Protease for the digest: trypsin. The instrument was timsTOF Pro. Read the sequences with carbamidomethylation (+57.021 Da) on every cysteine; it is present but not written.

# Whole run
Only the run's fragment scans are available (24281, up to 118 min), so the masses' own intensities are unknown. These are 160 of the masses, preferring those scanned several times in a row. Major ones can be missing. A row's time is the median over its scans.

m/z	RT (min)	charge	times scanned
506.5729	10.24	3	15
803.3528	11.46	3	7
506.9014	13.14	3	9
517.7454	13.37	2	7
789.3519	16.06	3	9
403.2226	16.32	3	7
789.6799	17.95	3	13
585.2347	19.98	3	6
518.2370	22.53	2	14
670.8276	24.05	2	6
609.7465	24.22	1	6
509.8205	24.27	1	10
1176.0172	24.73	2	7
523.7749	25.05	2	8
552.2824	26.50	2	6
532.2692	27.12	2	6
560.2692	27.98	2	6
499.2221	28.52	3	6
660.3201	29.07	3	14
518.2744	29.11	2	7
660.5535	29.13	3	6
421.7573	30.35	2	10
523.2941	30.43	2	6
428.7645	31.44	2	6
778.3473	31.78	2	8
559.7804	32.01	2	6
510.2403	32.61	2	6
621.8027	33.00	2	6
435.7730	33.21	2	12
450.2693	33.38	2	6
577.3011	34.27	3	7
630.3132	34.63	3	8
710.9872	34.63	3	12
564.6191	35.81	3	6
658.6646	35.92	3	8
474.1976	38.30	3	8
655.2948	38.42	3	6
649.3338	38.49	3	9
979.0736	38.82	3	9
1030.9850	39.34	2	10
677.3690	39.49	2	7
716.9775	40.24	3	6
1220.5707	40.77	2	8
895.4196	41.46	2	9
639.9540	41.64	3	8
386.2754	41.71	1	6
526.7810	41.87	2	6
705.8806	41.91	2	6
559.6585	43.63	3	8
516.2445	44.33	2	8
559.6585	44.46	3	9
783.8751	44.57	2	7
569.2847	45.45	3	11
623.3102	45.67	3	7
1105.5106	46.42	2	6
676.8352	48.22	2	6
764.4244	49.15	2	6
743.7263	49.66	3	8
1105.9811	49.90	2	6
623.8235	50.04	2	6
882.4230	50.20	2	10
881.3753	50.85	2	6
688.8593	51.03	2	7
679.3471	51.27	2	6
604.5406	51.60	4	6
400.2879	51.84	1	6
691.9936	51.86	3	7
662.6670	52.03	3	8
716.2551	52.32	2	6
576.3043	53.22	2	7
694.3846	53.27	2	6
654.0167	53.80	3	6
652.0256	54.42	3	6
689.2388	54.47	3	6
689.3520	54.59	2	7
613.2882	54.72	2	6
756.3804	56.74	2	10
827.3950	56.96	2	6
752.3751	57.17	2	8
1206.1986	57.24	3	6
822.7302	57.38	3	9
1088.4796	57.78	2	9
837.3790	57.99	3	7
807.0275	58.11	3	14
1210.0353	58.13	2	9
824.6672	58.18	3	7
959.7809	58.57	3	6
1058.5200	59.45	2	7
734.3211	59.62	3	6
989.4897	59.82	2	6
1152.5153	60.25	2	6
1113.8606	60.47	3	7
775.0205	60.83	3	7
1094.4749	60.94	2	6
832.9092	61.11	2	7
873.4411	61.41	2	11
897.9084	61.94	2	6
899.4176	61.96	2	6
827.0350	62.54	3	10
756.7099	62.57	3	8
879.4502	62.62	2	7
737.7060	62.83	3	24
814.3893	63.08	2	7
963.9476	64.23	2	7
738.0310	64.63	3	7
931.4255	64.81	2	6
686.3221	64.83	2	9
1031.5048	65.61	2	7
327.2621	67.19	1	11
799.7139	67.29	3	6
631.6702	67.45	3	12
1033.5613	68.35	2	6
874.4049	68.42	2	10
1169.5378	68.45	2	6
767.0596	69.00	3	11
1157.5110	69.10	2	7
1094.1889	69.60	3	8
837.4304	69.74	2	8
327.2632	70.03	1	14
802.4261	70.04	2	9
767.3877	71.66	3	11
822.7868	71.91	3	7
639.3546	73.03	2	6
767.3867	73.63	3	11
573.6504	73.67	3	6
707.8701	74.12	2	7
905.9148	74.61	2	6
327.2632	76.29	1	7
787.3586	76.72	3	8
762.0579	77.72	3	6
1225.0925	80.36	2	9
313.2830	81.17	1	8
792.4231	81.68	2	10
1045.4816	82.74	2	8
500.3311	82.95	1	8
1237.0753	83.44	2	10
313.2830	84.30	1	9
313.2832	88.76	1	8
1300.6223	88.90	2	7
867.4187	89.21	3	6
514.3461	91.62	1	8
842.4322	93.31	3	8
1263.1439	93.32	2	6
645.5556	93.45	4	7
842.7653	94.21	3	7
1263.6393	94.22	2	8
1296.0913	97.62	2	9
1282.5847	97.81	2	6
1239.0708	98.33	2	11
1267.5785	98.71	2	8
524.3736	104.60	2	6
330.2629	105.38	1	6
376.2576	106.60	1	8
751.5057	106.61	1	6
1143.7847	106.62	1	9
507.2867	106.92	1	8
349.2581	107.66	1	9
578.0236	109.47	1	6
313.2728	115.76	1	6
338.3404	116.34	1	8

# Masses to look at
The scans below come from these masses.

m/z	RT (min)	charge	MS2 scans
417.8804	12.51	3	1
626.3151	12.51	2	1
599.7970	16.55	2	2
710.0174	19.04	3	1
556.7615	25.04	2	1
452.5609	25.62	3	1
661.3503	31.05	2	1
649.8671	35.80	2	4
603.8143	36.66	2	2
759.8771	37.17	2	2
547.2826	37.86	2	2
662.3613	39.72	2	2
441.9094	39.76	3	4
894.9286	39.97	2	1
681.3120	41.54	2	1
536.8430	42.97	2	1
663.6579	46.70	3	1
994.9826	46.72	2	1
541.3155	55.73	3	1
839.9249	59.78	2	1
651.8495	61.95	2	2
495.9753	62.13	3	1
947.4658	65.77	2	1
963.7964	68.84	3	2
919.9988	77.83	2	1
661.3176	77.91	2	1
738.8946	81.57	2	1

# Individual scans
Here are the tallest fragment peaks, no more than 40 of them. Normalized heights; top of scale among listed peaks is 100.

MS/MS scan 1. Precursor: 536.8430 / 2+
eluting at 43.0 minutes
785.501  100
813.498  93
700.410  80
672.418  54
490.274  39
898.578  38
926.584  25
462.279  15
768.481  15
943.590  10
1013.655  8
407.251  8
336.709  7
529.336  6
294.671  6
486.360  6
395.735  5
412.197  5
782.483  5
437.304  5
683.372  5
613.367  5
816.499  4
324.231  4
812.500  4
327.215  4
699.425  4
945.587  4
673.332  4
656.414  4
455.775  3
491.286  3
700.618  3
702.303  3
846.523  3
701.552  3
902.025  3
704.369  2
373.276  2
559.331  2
Peak annotations: 373.276 is y3, 486.360 is y4, 327.215 is b3, 490.274 is b4, 700.410 is b6, 813.498 is b7, 407.251 is b7(2+), 926.584 is b8, 683.372 is b6-NH3, 462.279 is a4, 672.418 is a6, 785.501 is a7, 898.578 is a8
Shortlist:
#1 RIGYPIIIK (confidence 99%)

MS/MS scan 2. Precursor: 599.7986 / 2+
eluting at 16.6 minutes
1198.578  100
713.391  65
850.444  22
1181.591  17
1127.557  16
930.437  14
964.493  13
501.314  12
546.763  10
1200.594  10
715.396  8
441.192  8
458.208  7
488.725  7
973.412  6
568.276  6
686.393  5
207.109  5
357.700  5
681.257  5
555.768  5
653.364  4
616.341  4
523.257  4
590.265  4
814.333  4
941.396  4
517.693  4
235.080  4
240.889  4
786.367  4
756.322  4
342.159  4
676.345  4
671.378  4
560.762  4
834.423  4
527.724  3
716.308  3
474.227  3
Peak annotations: 501.314 is y4, 616.341 is y5, 713.391 is y6, 850.444 is y7, 964.493 is y8, 1127.557 is y9, 555.768 is y9-NH3(2+), 681.257 is b6-NH3, 207.109 is a2
Shortlist:
#1 AYNHPDNVLR (confidence 99%)

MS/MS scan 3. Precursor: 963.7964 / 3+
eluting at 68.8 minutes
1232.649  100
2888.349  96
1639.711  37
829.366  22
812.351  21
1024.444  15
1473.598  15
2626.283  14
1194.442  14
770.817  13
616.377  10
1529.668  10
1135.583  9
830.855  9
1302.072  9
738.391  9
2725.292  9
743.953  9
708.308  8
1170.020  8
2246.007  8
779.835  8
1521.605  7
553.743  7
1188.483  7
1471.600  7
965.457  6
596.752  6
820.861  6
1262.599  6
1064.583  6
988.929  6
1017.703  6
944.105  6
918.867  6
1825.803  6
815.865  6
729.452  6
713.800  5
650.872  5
Peak annotations: 616.377 is y6, 729.452 is y7, 1064.583 is y10, 1135.583 is y11, 1232.649 is y12, 738.391 is y15(2+), 1262.599 is y23(2+), 1188.483 is b9, 1471.600 is b12, 779.835 is b13(2+), 829.366 is b14(2+), 1825.803 is b16, 770.817 is b13-H2O(2+), 1639.711 is b14-H2O, 820.861 is b14-NH3(2+)
Shortlist:
#1 YTTWNEQHQPEGSVPAGYDIATGVRL (confidence 90%)

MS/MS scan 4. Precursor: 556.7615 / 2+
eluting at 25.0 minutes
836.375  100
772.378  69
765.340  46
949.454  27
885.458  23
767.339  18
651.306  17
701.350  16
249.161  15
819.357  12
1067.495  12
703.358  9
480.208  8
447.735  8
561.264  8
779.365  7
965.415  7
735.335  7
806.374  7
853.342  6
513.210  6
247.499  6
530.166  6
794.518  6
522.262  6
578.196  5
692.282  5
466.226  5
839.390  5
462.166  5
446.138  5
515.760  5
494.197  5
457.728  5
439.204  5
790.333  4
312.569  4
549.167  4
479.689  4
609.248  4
Peak annotations: 522.262 is y4, 651.306 is y5, 765.340 is y6, 836.375 is y7, 949.454 is y8, 853.342 is b7, 701.350 is y6-CH4SO, 772.378 is y7-CH4SO, 819.357 is y7-NH3, 466.226 is y8-H2O(2+), 249.161 is a2, 462.166 is ANEM(+15.99) internal
Shortlist:
#1 YLANEM(+15.99)DLK (confidence 99%)

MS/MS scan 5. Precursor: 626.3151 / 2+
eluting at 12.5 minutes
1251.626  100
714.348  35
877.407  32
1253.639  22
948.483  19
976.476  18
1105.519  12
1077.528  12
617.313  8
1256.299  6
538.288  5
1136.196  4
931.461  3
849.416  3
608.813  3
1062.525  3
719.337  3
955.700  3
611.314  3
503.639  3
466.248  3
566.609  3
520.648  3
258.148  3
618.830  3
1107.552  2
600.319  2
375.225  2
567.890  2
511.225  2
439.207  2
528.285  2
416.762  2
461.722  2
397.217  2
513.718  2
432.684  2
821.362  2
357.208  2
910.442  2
Peak annotations: 375.225 is y3, 538.288 is y4, 528.285 is b5, 714.348 is b7, 877.407 is b8, 439.207 is b8(2+), 976.476 is b9, 1105.519 is b10, 357.208 is y3-H2O, 821.362 is y7-NH3, 397.217 is b4-NH3, 849.416 is a8, 948.483 is a9, 1077.528 is a10, 617.313 is precursor-H2O(2+), 1251.626 is precursor
Shortlist:
#1 SARVNADYVEK (confidence 99%)

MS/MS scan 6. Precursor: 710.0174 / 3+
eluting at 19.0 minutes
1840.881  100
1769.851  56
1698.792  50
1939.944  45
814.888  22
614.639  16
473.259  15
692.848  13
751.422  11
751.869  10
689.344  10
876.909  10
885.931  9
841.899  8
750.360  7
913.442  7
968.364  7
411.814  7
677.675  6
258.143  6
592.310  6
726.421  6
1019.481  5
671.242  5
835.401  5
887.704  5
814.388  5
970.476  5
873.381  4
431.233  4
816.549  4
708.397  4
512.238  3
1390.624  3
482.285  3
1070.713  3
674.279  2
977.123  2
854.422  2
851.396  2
Peak annotations: 592.310 is y11(2+), 692.848 is y13(2+), 750.360 is y14(2+), 814.388 is y15(2+), 1698.792 is y16, 1769.851 is y17, 1840.881 is y18, 1939.944 is y19, 970.476 is y19(2+), 482.285 is y4-NH3, 751.422 is y7-NH3, 876.909 is y17-NH3(2+), 258.143 is SVA internal
Shortlist:
#1 TSVAAAQDNSNTAEPTAPARR (confidence 90%)

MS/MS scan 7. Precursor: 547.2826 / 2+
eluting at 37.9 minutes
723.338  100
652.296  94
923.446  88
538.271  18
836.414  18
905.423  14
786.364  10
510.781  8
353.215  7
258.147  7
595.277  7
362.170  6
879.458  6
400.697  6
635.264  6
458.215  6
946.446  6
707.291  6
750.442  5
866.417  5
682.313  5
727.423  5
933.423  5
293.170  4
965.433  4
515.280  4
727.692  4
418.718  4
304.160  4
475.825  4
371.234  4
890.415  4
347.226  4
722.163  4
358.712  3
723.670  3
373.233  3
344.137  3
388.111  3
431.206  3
Peak annotations: 304.160 is y2, 538.271 is y4, 595.277 is y5, 652.296 is y6, 723.338 is y7, 362.170 is y7(2+), 836.414 is y8, 418.718 is y8(2+), 923.446 is y9, 258.147 is b3, 371.234 is b4, 635.264 is y6-NH3, 353.215 is b4-H2O
Shortlist:
#1 AVSLAGGFSER (confidence 99%)

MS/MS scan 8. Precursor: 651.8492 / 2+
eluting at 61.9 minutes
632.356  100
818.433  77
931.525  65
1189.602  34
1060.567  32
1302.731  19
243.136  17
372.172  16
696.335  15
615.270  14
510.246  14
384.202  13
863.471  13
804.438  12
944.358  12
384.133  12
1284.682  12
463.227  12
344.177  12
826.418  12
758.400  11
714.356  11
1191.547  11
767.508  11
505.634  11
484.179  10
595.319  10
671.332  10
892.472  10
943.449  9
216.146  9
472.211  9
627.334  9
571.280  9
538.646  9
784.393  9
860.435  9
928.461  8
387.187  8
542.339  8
Peak annotations: 632.356 is y6, 818.433 is y7, 931.525 is y8, 1060.567 is y9, 1189.602 is y10, 595.319 is y10(2+), 243.136 is b2, 372.172 is b3, 671.332 is b5, 344.177 is a3
Shortlist:
#1 IEELWGEVVTK (confidence 99%)

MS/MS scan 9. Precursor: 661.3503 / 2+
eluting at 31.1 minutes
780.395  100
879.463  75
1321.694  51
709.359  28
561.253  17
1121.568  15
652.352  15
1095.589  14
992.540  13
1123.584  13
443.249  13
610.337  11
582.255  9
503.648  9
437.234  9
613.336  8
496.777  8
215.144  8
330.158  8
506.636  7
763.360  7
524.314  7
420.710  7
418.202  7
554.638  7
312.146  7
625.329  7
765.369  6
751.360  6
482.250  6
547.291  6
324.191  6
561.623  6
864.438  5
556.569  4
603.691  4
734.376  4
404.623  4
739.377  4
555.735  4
Peak annotations: 709.359 is y6, 780.395 is y7, 879.463 is y8, 992.540 is y9, 496.777 is y9(2+), 443.249 is b4, 652.352 is precursor-H2O(2+)
Shortlist:
#1 TVELVAYAGDRK (confidence 90%)

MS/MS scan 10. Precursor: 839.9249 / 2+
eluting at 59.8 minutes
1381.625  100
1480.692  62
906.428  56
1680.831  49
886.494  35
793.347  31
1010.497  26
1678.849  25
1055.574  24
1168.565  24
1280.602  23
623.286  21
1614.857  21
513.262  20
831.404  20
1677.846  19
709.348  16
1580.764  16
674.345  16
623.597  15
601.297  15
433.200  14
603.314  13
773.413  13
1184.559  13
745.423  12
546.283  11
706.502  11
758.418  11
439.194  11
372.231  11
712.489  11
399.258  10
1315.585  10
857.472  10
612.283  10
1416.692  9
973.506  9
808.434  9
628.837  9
Peak annotations: 433.200 is y4, 546.283 is y5, 793.347 is y7, 906.428 is y8, 612.283 is y11(2+), 1280.602 is y12, 1381.625 is y13, 1480.692 is y14, 399.258 is b4, 603.314 is b6, 773.413 is b8, 886.494 is b9, 745.423 is a8, 831.404 is precursor-NH3(2+)
Shortlist:
#1 VVVTGM(+15.99)GIISCLGNDK (confidence 99%)

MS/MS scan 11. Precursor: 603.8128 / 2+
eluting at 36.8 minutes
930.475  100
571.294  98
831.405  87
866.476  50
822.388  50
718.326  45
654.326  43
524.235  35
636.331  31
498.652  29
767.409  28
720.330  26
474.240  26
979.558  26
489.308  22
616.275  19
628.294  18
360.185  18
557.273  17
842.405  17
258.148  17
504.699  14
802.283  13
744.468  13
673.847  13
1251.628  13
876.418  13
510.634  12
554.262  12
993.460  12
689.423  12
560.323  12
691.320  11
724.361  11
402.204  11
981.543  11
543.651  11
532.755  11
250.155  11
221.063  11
Peak annotations: 474.240 is y4, 571.294 is y5, 718.326 is y6, 831.405 is y7, 930.475 is y8, 489.308 is b4, 636.331 is b5, 554.262 is y5-NH3, 654.326 is y6-CH4SO, 767.409 is y7-CH4SO, 866.476 is y8-CH4SO, 979.558 is y9-CH4SO
Shortlist:
#1 YLVLM(+15.99)PNNAR (confidence 99%)

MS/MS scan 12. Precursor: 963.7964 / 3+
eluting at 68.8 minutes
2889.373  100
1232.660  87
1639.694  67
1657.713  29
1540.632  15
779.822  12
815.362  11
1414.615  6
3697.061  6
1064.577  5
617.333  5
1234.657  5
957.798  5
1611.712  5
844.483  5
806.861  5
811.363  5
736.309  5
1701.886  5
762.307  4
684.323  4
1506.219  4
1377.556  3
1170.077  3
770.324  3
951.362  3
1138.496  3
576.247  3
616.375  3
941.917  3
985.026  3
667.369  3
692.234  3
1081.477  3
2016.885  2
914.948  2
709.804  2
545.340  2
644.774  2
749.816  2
Same precursor as scan 3 and at about the same time. Recurring here: scan 3's b13(2+), y6, y10 and y12.
Peak annotations: 545.340 is y5, 616.375 is y6, 844.483 is y8, 1064.577 is y10, 1232.660 is y12, 1701.886 is y17, 1414.615 is b11, 736.309 is b12(2+), 779.822 is b13(2+), 1657.713 is b14, 941.917 is b17(2+), 1540.632 is b13-H2O, 1639.694 is b14-H2O, 957.798 is precursor-H2O(3+), 2889.373 is precursor
Shortlist:
#1 YTTWNEQHQPEGSVPAGYDIATGVRL (confidence 90%)

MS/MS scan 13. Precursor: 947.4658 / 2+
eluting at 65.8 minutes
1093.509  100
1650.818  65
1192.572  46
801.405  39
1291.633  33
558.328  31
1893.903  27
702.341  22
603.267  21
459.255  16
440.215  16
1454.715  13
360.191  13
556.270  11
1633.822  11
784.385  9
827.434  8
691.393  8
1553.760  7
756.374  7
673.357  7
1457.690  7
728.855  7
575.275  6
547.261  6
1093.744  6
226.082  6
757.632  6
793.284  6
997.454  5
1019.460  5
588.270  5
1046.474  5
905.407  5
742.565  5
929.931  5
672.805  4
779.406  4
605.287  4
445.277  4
Peak annotations: 1093.509 is y10, 547.261 is y10(2+), 1192.572 is y11, 1291.633 is y12, 1454.715 is y13, 1553.760 is y14, 1650.818 is y15, 440.215 is b4, 603.267 is b5, 702.341 is b6, 801.405 is b7, 588.270 is y11-NH3(2+), 1633.822 is y15-NH3, 226.082 is b2-H2O, 784.385 is b7-NH3, 575.275 is a5, 1893.903 is precursor, 360.191 is PVY internal, 459.255 is PVYV internal
Shortlist:
#1 DQPVYVVPGNTDTVFDK (confidence 90%)

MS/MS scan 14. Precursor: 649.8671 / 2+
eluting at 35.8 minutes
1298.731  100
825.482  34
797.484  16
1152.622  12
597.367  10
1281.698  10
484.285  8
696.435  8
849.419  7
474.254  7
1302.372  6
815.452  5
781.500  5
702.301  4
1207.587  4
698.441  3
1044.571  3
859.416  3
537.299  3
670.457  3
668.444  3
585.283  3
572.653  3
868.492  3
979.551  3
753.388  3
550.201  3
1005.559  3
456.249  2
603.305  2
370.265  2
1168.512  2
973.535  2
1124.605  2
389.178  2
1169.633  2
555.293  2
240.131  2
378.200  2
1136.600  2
Peak annotations: 474.254 is y4, 603.305 is y5, 815.452 is y7, 484.285 is b4, 597.367 is b5, 696.435 is b6, 825.482 is b7, 1152.622 is b10, 456.249 is y4-H2O, 585.283 is y5-H2O, 1124.605 is y10-H2O, 1005.559 is b9-H2O, 668.444 is a6, 797.484 is a7, 1298.731 is precursor
Shortlist:
#1 RVLDIVEPTEK (confidence 99%)

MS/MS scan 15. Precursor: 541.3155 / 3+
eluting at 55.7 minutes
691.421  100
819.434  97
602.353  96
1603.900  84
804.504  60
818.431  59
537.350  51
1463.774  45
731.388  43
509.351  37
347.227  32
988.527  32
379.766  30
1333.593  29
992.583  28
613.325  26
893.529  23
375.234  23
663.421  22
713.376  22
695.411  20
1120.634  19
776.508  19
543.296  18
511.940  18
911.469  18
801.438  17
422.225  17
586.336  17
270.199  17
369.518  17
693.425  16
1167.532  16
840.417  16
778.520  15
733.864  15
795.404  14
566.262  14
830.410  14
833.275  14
Peak annotations: 375.234 is y3, 602.353 is y5, 731.388 is y6, 818.431 is y7, 988.527 is y9, 543.296 is y10(2+), 537.350 is b5, 691.421 is b7, 804.504 is b8, 713.376 is y6-H2O, 509.351 is a5, 663.421 is a7, 776.508 is a8
Shortlist:
#1 LRPGLPGISENITVR (confidence 90%)

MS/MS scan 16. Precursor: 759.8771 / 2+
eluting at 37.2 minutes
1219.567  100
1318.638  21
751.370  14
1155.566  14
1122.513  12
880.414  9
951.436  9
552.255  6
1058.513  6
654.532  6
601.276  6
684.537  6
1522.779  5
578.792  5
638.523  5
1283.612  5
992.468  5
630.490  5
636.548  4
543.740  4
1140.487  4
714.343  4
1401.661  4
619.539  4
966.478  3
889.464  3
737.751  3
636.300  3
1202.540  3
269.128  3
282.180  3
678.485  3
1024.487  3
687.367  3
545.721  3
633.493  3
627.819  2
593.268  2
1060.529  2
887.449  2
Peak annotations: 751.370 is y6, 880.414 is y7, 1122.513 is y10, 1219.567 is y11, 1318.638 is y12, 887.449 is y8-CH4SO, 1058.513 is y10-CH4SO, 1155.566 is y11-CH4SO, 1202.540 is y11-NH3, 601.276 is y11-H2O(2+), 1401.661 is y13-H2O, 282.180 is b3-H2O
Shortlist:
#1 VTVPGNAETTLNM(+15.99)R (confidence 90%)

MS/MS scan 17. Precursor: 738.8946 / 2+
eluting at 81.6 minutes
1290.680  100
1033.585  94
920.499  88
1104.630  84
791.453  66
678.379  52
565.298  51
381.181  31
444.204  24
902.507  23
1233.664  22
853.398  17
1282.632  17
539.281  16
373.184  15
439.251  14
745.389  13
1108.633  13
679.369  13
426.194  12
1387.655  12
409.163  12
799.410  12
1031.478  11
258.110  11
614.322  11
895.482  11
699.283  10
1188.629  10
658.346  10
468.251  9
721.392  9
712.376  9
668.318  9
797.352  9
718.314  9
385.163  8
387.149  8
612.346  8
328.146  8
Peak annotations: 565.298 is y5, 678.379 is y6, 791.453 is y7, 920.499 is y8, 1033.585 is y9, 1104.630 is y10, 1233.664 is y11, 1290.680 is y12, 444.204 is b5, 799.410 is b8, 426.194 is b5-H2O, 539.281 is b6-H2O, 668.318 is b7-H2O
Shortlist:
#1 SVGEALEILSFSPK (confidence 99%)

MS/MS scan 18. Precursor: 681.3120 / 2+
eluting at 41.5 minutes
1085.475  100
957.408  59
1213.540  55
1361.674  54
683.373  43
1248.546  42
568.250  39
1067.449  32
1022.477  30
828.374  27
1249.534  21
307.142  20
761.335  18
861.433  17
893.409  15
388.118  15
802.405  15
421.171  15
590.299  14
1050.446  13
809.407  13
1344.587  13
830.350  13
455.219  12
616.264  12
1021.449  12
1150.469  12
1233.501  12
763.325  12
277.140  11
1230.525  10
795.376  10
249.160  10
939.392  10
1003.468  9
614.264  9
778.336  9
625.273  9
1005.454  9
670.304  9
Peak annotations: 307.142 is y2, 568.250 is y4, 828.374 is y6, 957.408 is y7, 1085.475 is y8, 1248.546 is y9, 939.392 is y7-H2O, 1067.449 is y8-H2O, 1230.525 is y9-H2O, 616.264 is y9-NH3(2+), 249.160 is a2, 421.171 is YQE internal
Shortlist:
#1 IYQEM(+15.99)INFCK (confidence 99%)

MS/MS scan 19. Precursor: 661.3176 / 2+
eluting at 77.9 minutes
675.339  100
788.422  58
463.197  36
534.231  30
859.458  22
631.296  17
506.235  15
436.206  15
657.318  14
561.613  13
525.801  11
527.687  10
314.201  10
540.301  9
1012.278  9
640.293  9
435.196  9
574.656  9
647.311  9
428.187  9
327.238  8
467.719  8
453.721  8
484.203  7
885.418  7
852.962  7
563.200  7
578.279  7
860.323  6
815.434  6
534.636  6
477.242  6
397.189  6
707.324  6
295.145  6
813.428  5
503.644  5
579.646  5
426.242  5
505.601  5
Peak annotations: 477.242 is y4, 578.279 is y5, 675.339 is y6, 788.422 is y7, 859.458 is y8, 463.197 is b4, 534.231 is b5, 647.311 is b6, 657.318 is y6-H2O, 506.235 is a5, 295.145 is FF internal
Shortlist:
#1 (-17.03)-QGFFALPTSQSR (confidence 90%)

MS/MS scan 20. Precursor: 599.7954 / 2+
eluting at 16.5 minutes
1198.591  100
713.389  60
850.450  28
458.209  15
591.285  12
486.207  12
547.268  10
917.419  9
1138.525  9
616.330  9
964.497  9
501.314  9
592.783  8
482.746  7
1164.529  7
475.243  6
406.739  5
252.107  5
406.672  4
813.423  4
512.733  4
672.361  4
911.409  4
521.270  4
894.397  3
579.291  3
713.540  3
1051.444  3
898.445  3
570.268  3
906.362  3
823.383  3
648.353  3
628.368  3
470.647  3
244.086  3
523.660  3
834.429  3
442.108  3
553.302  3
Same precursor as scan 2 and at about the same time. Recurring here: scan 2's y4, y5, y6, y7 and y8.
Peak annotations: 501.314 is y4, 616.330 is y5, 713.389 is y6, 850.450 is y7, 964.497 is y8, 482.746 is y8(2+), 486.207 is b4, 406.672 is b7(2+), 911.409 is b8, 591.285 is precursor-NH3(2+), 1198.591 is precursor
Shortlist:
#1 AYNHPDNVLR (confidence 99%)

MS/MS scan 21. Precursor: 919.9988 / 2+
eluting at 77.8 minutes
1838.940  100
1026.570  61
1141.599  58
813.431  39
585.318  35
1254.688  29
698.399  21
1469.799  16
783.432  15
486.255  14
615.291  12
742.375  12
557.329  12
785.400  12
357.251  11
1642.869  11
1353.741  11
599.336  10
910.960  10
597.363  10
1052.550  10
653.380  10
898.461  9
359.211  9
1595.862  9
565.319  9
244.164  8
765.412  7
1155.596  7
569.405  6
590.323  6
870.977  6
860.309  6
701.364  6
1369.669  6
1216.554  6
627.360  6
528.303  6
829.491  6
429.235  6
Peak annotations: 244.164 is y2, 357.251 is y3, 569.405 is y5, 1026.570 is y10, 1141.599 is y11, 1254.688 is y12, 1353.741 is y13, 486.255 is b5, 585.318 is b6, 698.399 is b7, 813.431 is b8, 1155.596 is b12, 1369.669 is b14, 1595.862 is b16, 557.329 is a6, 429.235 is TDVL internal
Shortlist:
#1 VVATDVLDPTGSDVLIPK (confidence 99%)

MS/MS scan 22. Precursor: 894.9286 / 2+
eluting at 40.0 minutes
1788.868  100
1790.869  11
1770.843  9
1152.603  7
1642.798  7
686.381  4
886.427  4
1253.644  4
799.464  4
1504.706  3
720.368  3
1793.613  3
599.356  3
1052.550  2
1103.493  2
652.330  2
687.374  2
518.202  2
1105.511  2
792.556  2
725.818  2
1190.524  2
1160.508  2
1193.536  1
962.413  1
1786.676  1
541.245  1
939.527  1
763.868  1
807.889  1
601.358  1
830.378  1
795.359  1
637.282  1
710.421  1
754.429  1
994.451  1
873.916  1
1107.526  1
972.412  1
Peak annotations: 599.356 is y6, 686.381 is y7, 799.464 is y8, 1152.603 is y11, 1253.644 is y12, 720.368 is y14(2+), 637.282 is b6, 1103.493 is b10, 1190.524 is b11, 1642.798 is b16, 972.412 is b9-H2O, 886.427 is precursor-NH3(2+), 1788.868 is precursor
Shortlist:
#1 FSDSVTTDHISPAGNIK (confidence 90%)

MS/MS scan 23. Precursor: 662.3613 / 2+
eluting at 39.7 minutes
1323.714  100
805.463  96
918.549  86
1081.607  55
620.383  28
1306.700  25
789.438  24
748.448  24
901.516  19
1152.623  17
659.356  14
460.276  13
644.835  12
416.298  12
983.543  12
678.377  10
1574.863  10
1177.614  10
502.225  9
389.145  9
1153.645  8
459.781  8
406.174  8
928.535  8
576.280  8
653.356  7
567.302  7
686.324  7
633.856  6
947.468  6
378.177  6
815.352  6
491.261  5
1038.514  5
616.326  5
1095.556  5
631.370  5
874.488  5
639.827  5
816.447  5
Peak annotations: 416.298 is y3, 620.383 is y5, 748.448 is y6, 805.463 is y7, 918.549 is y8, 459.781 is y8(2+), 1081.607 is y9, 633.856 is y11(2+), 406.174 is b4, 576.280 is b6, 1177.614 is b11, 901.516 is y8-NH3, 389.145 is b4-NH3, 502.225 is b5-NH3, 686.324 is b7-H2O, 378.177 is a4, 653.356 is precursor-H2O(2+), 1323.714 is precursor
Shortlist:
#1 GNAYLGQGFRIK (confidence 99%)

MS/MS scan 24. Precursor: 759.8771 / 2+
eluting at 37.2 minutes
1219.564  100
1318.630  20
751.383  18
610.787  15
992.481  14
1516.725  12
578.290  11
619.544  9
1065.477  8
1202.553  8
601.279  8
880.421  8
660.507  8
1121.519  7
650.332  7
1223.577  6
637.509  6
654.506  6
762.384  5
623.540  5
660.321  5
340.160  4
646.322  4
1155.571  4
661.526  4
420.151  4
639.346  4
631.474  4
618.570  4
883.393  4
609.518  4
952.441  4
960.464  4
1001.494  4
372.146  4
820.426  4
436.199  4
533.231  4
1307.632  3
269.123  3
Same precursor as scan 16 and at about the same time. Recurring here: scan 16's y6, y7, y11 and y12.
Peak annotations: 436.199 is y3, 650.332 is y5, 751.383 is y6, 880.421 is y7, 1219.564 is y11, 1318.630 is y12, 639.346 is b7, 1155.571 is y11-CH4SO, 1202.553 is y11-NH3, 601.279 is y11-H2O(2+), 269.123 is PGN internal, 340.160 is PGNA internal
Shortlist:
#1 VTVPGNAETTLNM(+15.99)R (confidence 90%)

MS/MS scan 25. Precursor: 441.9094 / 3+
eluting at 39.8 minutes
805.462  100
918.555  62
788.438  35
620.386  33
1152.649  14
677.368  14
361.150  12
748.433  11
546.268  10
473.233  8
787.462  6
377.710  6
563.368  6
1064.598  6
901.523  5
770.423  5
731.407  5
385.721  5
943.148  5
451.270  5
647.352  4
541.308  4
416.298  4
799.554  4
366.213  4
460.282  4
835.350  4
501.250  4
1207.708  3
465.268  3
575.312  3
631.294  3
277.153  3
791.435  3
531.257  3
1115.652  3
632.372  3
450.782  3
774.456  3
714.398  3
The same neutral mass as scan 23, at another charge and at about the same time. Recurring here: scan 23's y3, y5, y6, y7 and y8.
Peak annotations: 416.298 is y3, 563.368 is y4, 620.386 is y5, 748.433 is y6, 805.462 is y7, 918.555 is y8, 541.308 is y9(2+), 1152.649 is y10, 731.407 is y6-NH3, 366.213 is y6-NH3(2+), 788.438 is y7-NH3, 901.523 is y8-NH3, 451.270 is y8-NH3(2+), 1064.598 is y9-NH3, 501.250 is b5-H2O, 277.153 is YL internal
Shortlist:
#1 GNAYLGQGFRIK (confidence 99%)

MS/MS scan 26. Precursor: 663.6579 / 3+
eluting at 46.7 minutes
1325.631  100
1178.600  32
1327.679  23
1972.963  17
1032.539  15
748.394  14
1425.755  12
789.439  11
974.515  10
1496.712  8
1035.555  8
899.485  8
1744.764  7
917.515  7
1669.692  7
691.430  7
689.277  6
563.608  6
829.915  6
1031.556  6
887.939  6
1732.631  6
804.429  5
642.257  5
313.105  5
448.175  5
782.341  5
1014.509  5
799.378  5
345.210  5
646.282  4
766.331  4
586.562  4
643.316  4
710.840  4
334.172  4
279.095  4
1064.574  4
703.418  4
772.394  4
Peak annotations: 345.210 is y3, 789.439 is y7, 917.515 is y8, 974.515 is y9, 1031.556 is y10, 1178.600 is y11, 748.394 is y14(2+), 829.915 is y15(2+), 899.485 is y8-H2O, 1014.509 is y10-NH3, 646.282 is b6-H2O, 334.172 is YAV internal
Shortlist:
#1 NTDYAVFFGGQSTQKPTK (confidence 90%)

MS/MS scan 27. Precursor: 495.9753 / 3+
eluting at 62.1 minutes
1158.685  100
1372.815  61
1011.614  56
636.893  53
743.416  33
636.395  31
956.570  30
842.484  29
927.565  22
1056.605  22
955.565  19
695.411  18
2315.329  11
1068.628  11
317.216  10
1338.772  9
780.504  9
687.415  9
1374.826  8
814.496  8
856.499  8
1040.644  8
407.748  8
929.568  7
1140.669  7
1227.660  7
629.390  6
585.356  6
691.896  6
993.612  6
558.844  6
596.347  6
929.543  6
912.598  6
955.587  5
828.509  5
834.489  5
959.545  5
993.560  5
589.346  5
Peak annotations: 317.216 is y3, 1011.614 is y10, 1158.685 is y11, 636.395 is y12(2+), 1372.815 is y13, 585.356 is b11(2+), 993.612 is y10-H2O, 1140.669 is y11-H2O
Shortlist:
#1 ITIFTARPGIVIGK (confidence 90%)

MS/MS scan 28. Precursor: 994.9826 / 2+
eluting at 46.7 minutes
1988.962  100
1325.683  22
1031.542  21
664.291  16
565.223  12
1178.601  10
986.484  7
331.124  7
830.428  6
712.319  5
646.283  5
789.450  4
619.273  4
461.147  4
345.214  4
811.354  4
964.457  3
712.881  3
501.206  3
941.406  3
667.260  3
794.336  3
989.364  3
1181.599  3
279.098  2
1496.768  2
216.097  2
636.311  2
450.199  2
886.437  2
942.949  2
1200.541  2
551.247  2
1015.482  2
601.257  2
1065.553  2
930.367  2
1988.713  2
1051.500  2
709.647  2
Same neutral mass as scan 26, in a different charge state and at about the same time. Shared peaks include that scan's y3, y7, y10 and y11.
Peak annotations: 345.214 is y3, 789.450 is y7, 1031.542 is y10, 1178.601 is y11, 1325.683 is y12, 712.881 is y13(2+), 216.097 is b2, 331.124 is b3, 565.223 is b5, 664.291 is b6, 811.354 is b7, 1200.541 is b11, 646.283 is b6-H2O, 794.336 is b7-NH3, 941.406 is b8-NH3, 986.484 is precursor-NH3(2+), 1988.962 is precursor, 279.098 is DY internal
Shortlist:
#1 NTDYAVFFGGQSTQKPTK (confidence 90%)

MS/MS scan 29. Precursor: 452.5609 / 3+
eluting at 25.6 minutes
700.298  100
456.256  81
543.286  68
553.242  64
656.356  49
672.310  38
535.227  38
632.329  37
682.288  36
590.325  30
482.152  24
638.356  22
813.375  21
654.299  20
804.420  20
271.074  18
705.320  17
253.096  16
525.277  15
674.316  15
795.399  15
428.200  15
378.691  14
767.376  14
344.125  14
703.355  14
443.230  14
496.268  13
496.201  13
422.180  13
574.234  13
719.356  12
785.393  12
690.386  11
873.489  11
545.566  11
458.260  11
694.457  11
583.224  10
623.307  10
Peak annotations: 456.256 is y4, 543.286 is y5, 553.242 is b5, 700.298 is b6, 813.375 is b7, 525.277 is y5-H2O, 638.356 is y6-H2O, 535.227 is b5-H2O, 682.288 is b6-H2O, 672.310 is a6, 785.393 is a7
Shortlist:
#1 VHDNSFLSPSPR (confidence 90%)

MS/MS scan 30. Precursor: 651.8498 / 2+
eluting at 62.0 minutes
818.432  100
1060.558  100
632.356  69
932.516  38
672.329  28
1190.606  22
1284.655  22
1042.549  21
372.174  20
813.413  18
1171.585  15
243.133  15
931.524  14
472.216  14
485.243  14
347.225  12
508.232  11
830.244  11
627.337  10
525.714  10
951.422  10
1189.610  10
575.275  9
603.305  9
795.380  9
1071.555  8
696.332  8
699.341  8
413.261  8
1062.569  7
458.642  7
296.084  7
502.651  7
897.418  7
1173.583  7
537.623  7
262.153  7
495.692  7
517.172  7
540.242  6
Same precursor as scan 8 and at about the same time. Shared peaks include scan 8's b2, b3, y6, y7, y8, y9 and y10.
Peak annotations: 347.225 is y3, 632.356 is y6, 818.432 is y7, 931.524 is y8, 1060.558 is y9, 1189.610 is y10, 243.133 is b2, 372.174 is b3, 1042.549 is y9-H2O, 1171.585 is y10-H2O, 472.216 is WGEV internal
Shortlist:
#1 IEELWGEVVTK (confidence 99%)

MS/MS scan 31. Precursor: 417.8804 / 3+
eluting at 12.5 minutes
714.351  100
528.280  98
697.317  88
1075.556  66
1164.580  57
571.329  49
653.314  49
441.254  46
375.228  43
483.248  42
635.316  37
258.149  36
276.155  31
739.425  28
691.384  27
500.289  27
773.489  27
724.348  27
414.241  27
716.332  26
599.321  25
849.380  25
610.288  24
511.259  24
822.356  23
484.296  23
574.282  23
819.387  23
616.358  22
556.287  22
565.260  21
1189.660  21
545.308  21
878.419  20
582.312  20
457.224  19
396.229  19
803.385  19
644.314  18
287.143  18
Same neutral mass as scan 5, at another charge and at about the same time. Recurring here: scan 5's b5, b7 and y3.
Peak annotations: 276.155 is y2, 375.228 is y3, 653.314 is y5, 724.348 is y6, 1164.580 is y10, 414.241 is b4, 528.280 is b5, 599.321 is b6, 714.351 is b7, 258.149 is y2-H2O, 635.316 is y5-H2O, 1075.556 is y9-H2O, 574.282 is y10-NH3(2+), 396.229 is b4-H2O, 511.259 is b5-NH3, 697.317 is b7-NH3, 500.289 is a5, 571.329 is a6, 441.254 is ARVN internal
Shortlist:
#1 SARVNADYVEK (confidence 99%)

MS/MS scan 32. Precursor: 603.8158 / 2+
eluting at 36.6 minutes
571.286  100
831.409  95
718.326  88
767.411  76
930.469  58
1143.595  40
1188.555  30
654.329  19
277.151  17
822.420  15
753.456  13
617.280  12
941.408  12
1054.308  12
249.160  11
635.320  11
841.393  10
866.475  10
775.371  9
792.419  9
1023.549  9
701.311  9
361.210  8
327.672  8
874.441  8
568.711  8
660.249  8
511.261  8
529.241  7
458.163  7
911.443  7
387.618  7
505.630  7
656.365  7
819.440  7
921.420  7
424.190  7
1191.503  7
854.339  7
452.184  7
Same precursor as scan 11 and at about the same time. Shared peaks include that scan's y5, y6, y7 and y8.
Peak annotations: 571.286 is y5, 718.326 is y6, 831.409 is y7, 930.469 is y8, 277.151 is b2, 767.411 is y7-CH4SO, 866.475 is y8-CH4SO, 249.160 is a2
Shortlist:
#1 YLVLM(+15.99)PNNAR (confidence 90%)

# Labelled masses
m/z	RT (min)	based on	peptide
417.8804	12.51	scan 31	SARVNADYVEK
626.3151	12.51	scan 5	SARVNADYVEK
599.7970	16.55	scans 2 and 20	AYNHPDNVLR
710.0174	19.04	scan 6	TSVAAAQDNSNTAEPTAPARR
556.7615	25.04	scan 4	YLANEM(+15.99)DLK
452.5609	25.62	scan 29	VHDNSFLSPSPR
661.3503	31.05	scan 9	TVELVAYAGDRK
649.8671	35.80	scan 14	RVLDIVEPTEK
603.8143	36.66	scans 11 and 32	YLVLM(+15.99)PNNAR
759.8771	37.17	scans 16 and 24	VTVPGNAETTLNM(+15.99)R
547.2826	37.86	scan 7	AVSLAGGFSER
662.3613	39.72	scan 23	GNAYLGQGFRIK
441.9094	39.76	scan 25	GNAYLGQGFRIK
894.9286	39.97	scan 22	FSDSVTTDHISPAGNIK
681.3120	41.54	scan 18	IYQEM(+15.99)INFCK
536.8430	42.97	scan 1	RIGYPIIIK
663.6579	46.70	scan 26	NTDYAVFFGGQSTQKPTK
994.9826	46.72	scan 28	NTDYAVFFGGQSTQKPTK
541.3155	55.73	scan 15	LRPGLPGISENITVR
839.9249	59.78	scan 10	VVVTGM(+15.99)GIISCLGNDK
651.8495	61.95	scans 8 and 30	IEELWGEVVTK
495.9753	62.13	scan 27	ITIFTARPGIVIGK
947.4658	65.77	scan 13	DQPVYVVPGNTDTVFDK
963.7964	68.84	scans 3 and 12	YTTWNEQHQPEGSVPAGYDIATGVRL
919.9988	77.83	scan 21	VVATDVLDPTGSDVLIPK
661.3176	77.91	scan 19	(-17.03)-QGFFALPTSQSR
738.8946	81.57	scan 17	SVGEALEILSFSPK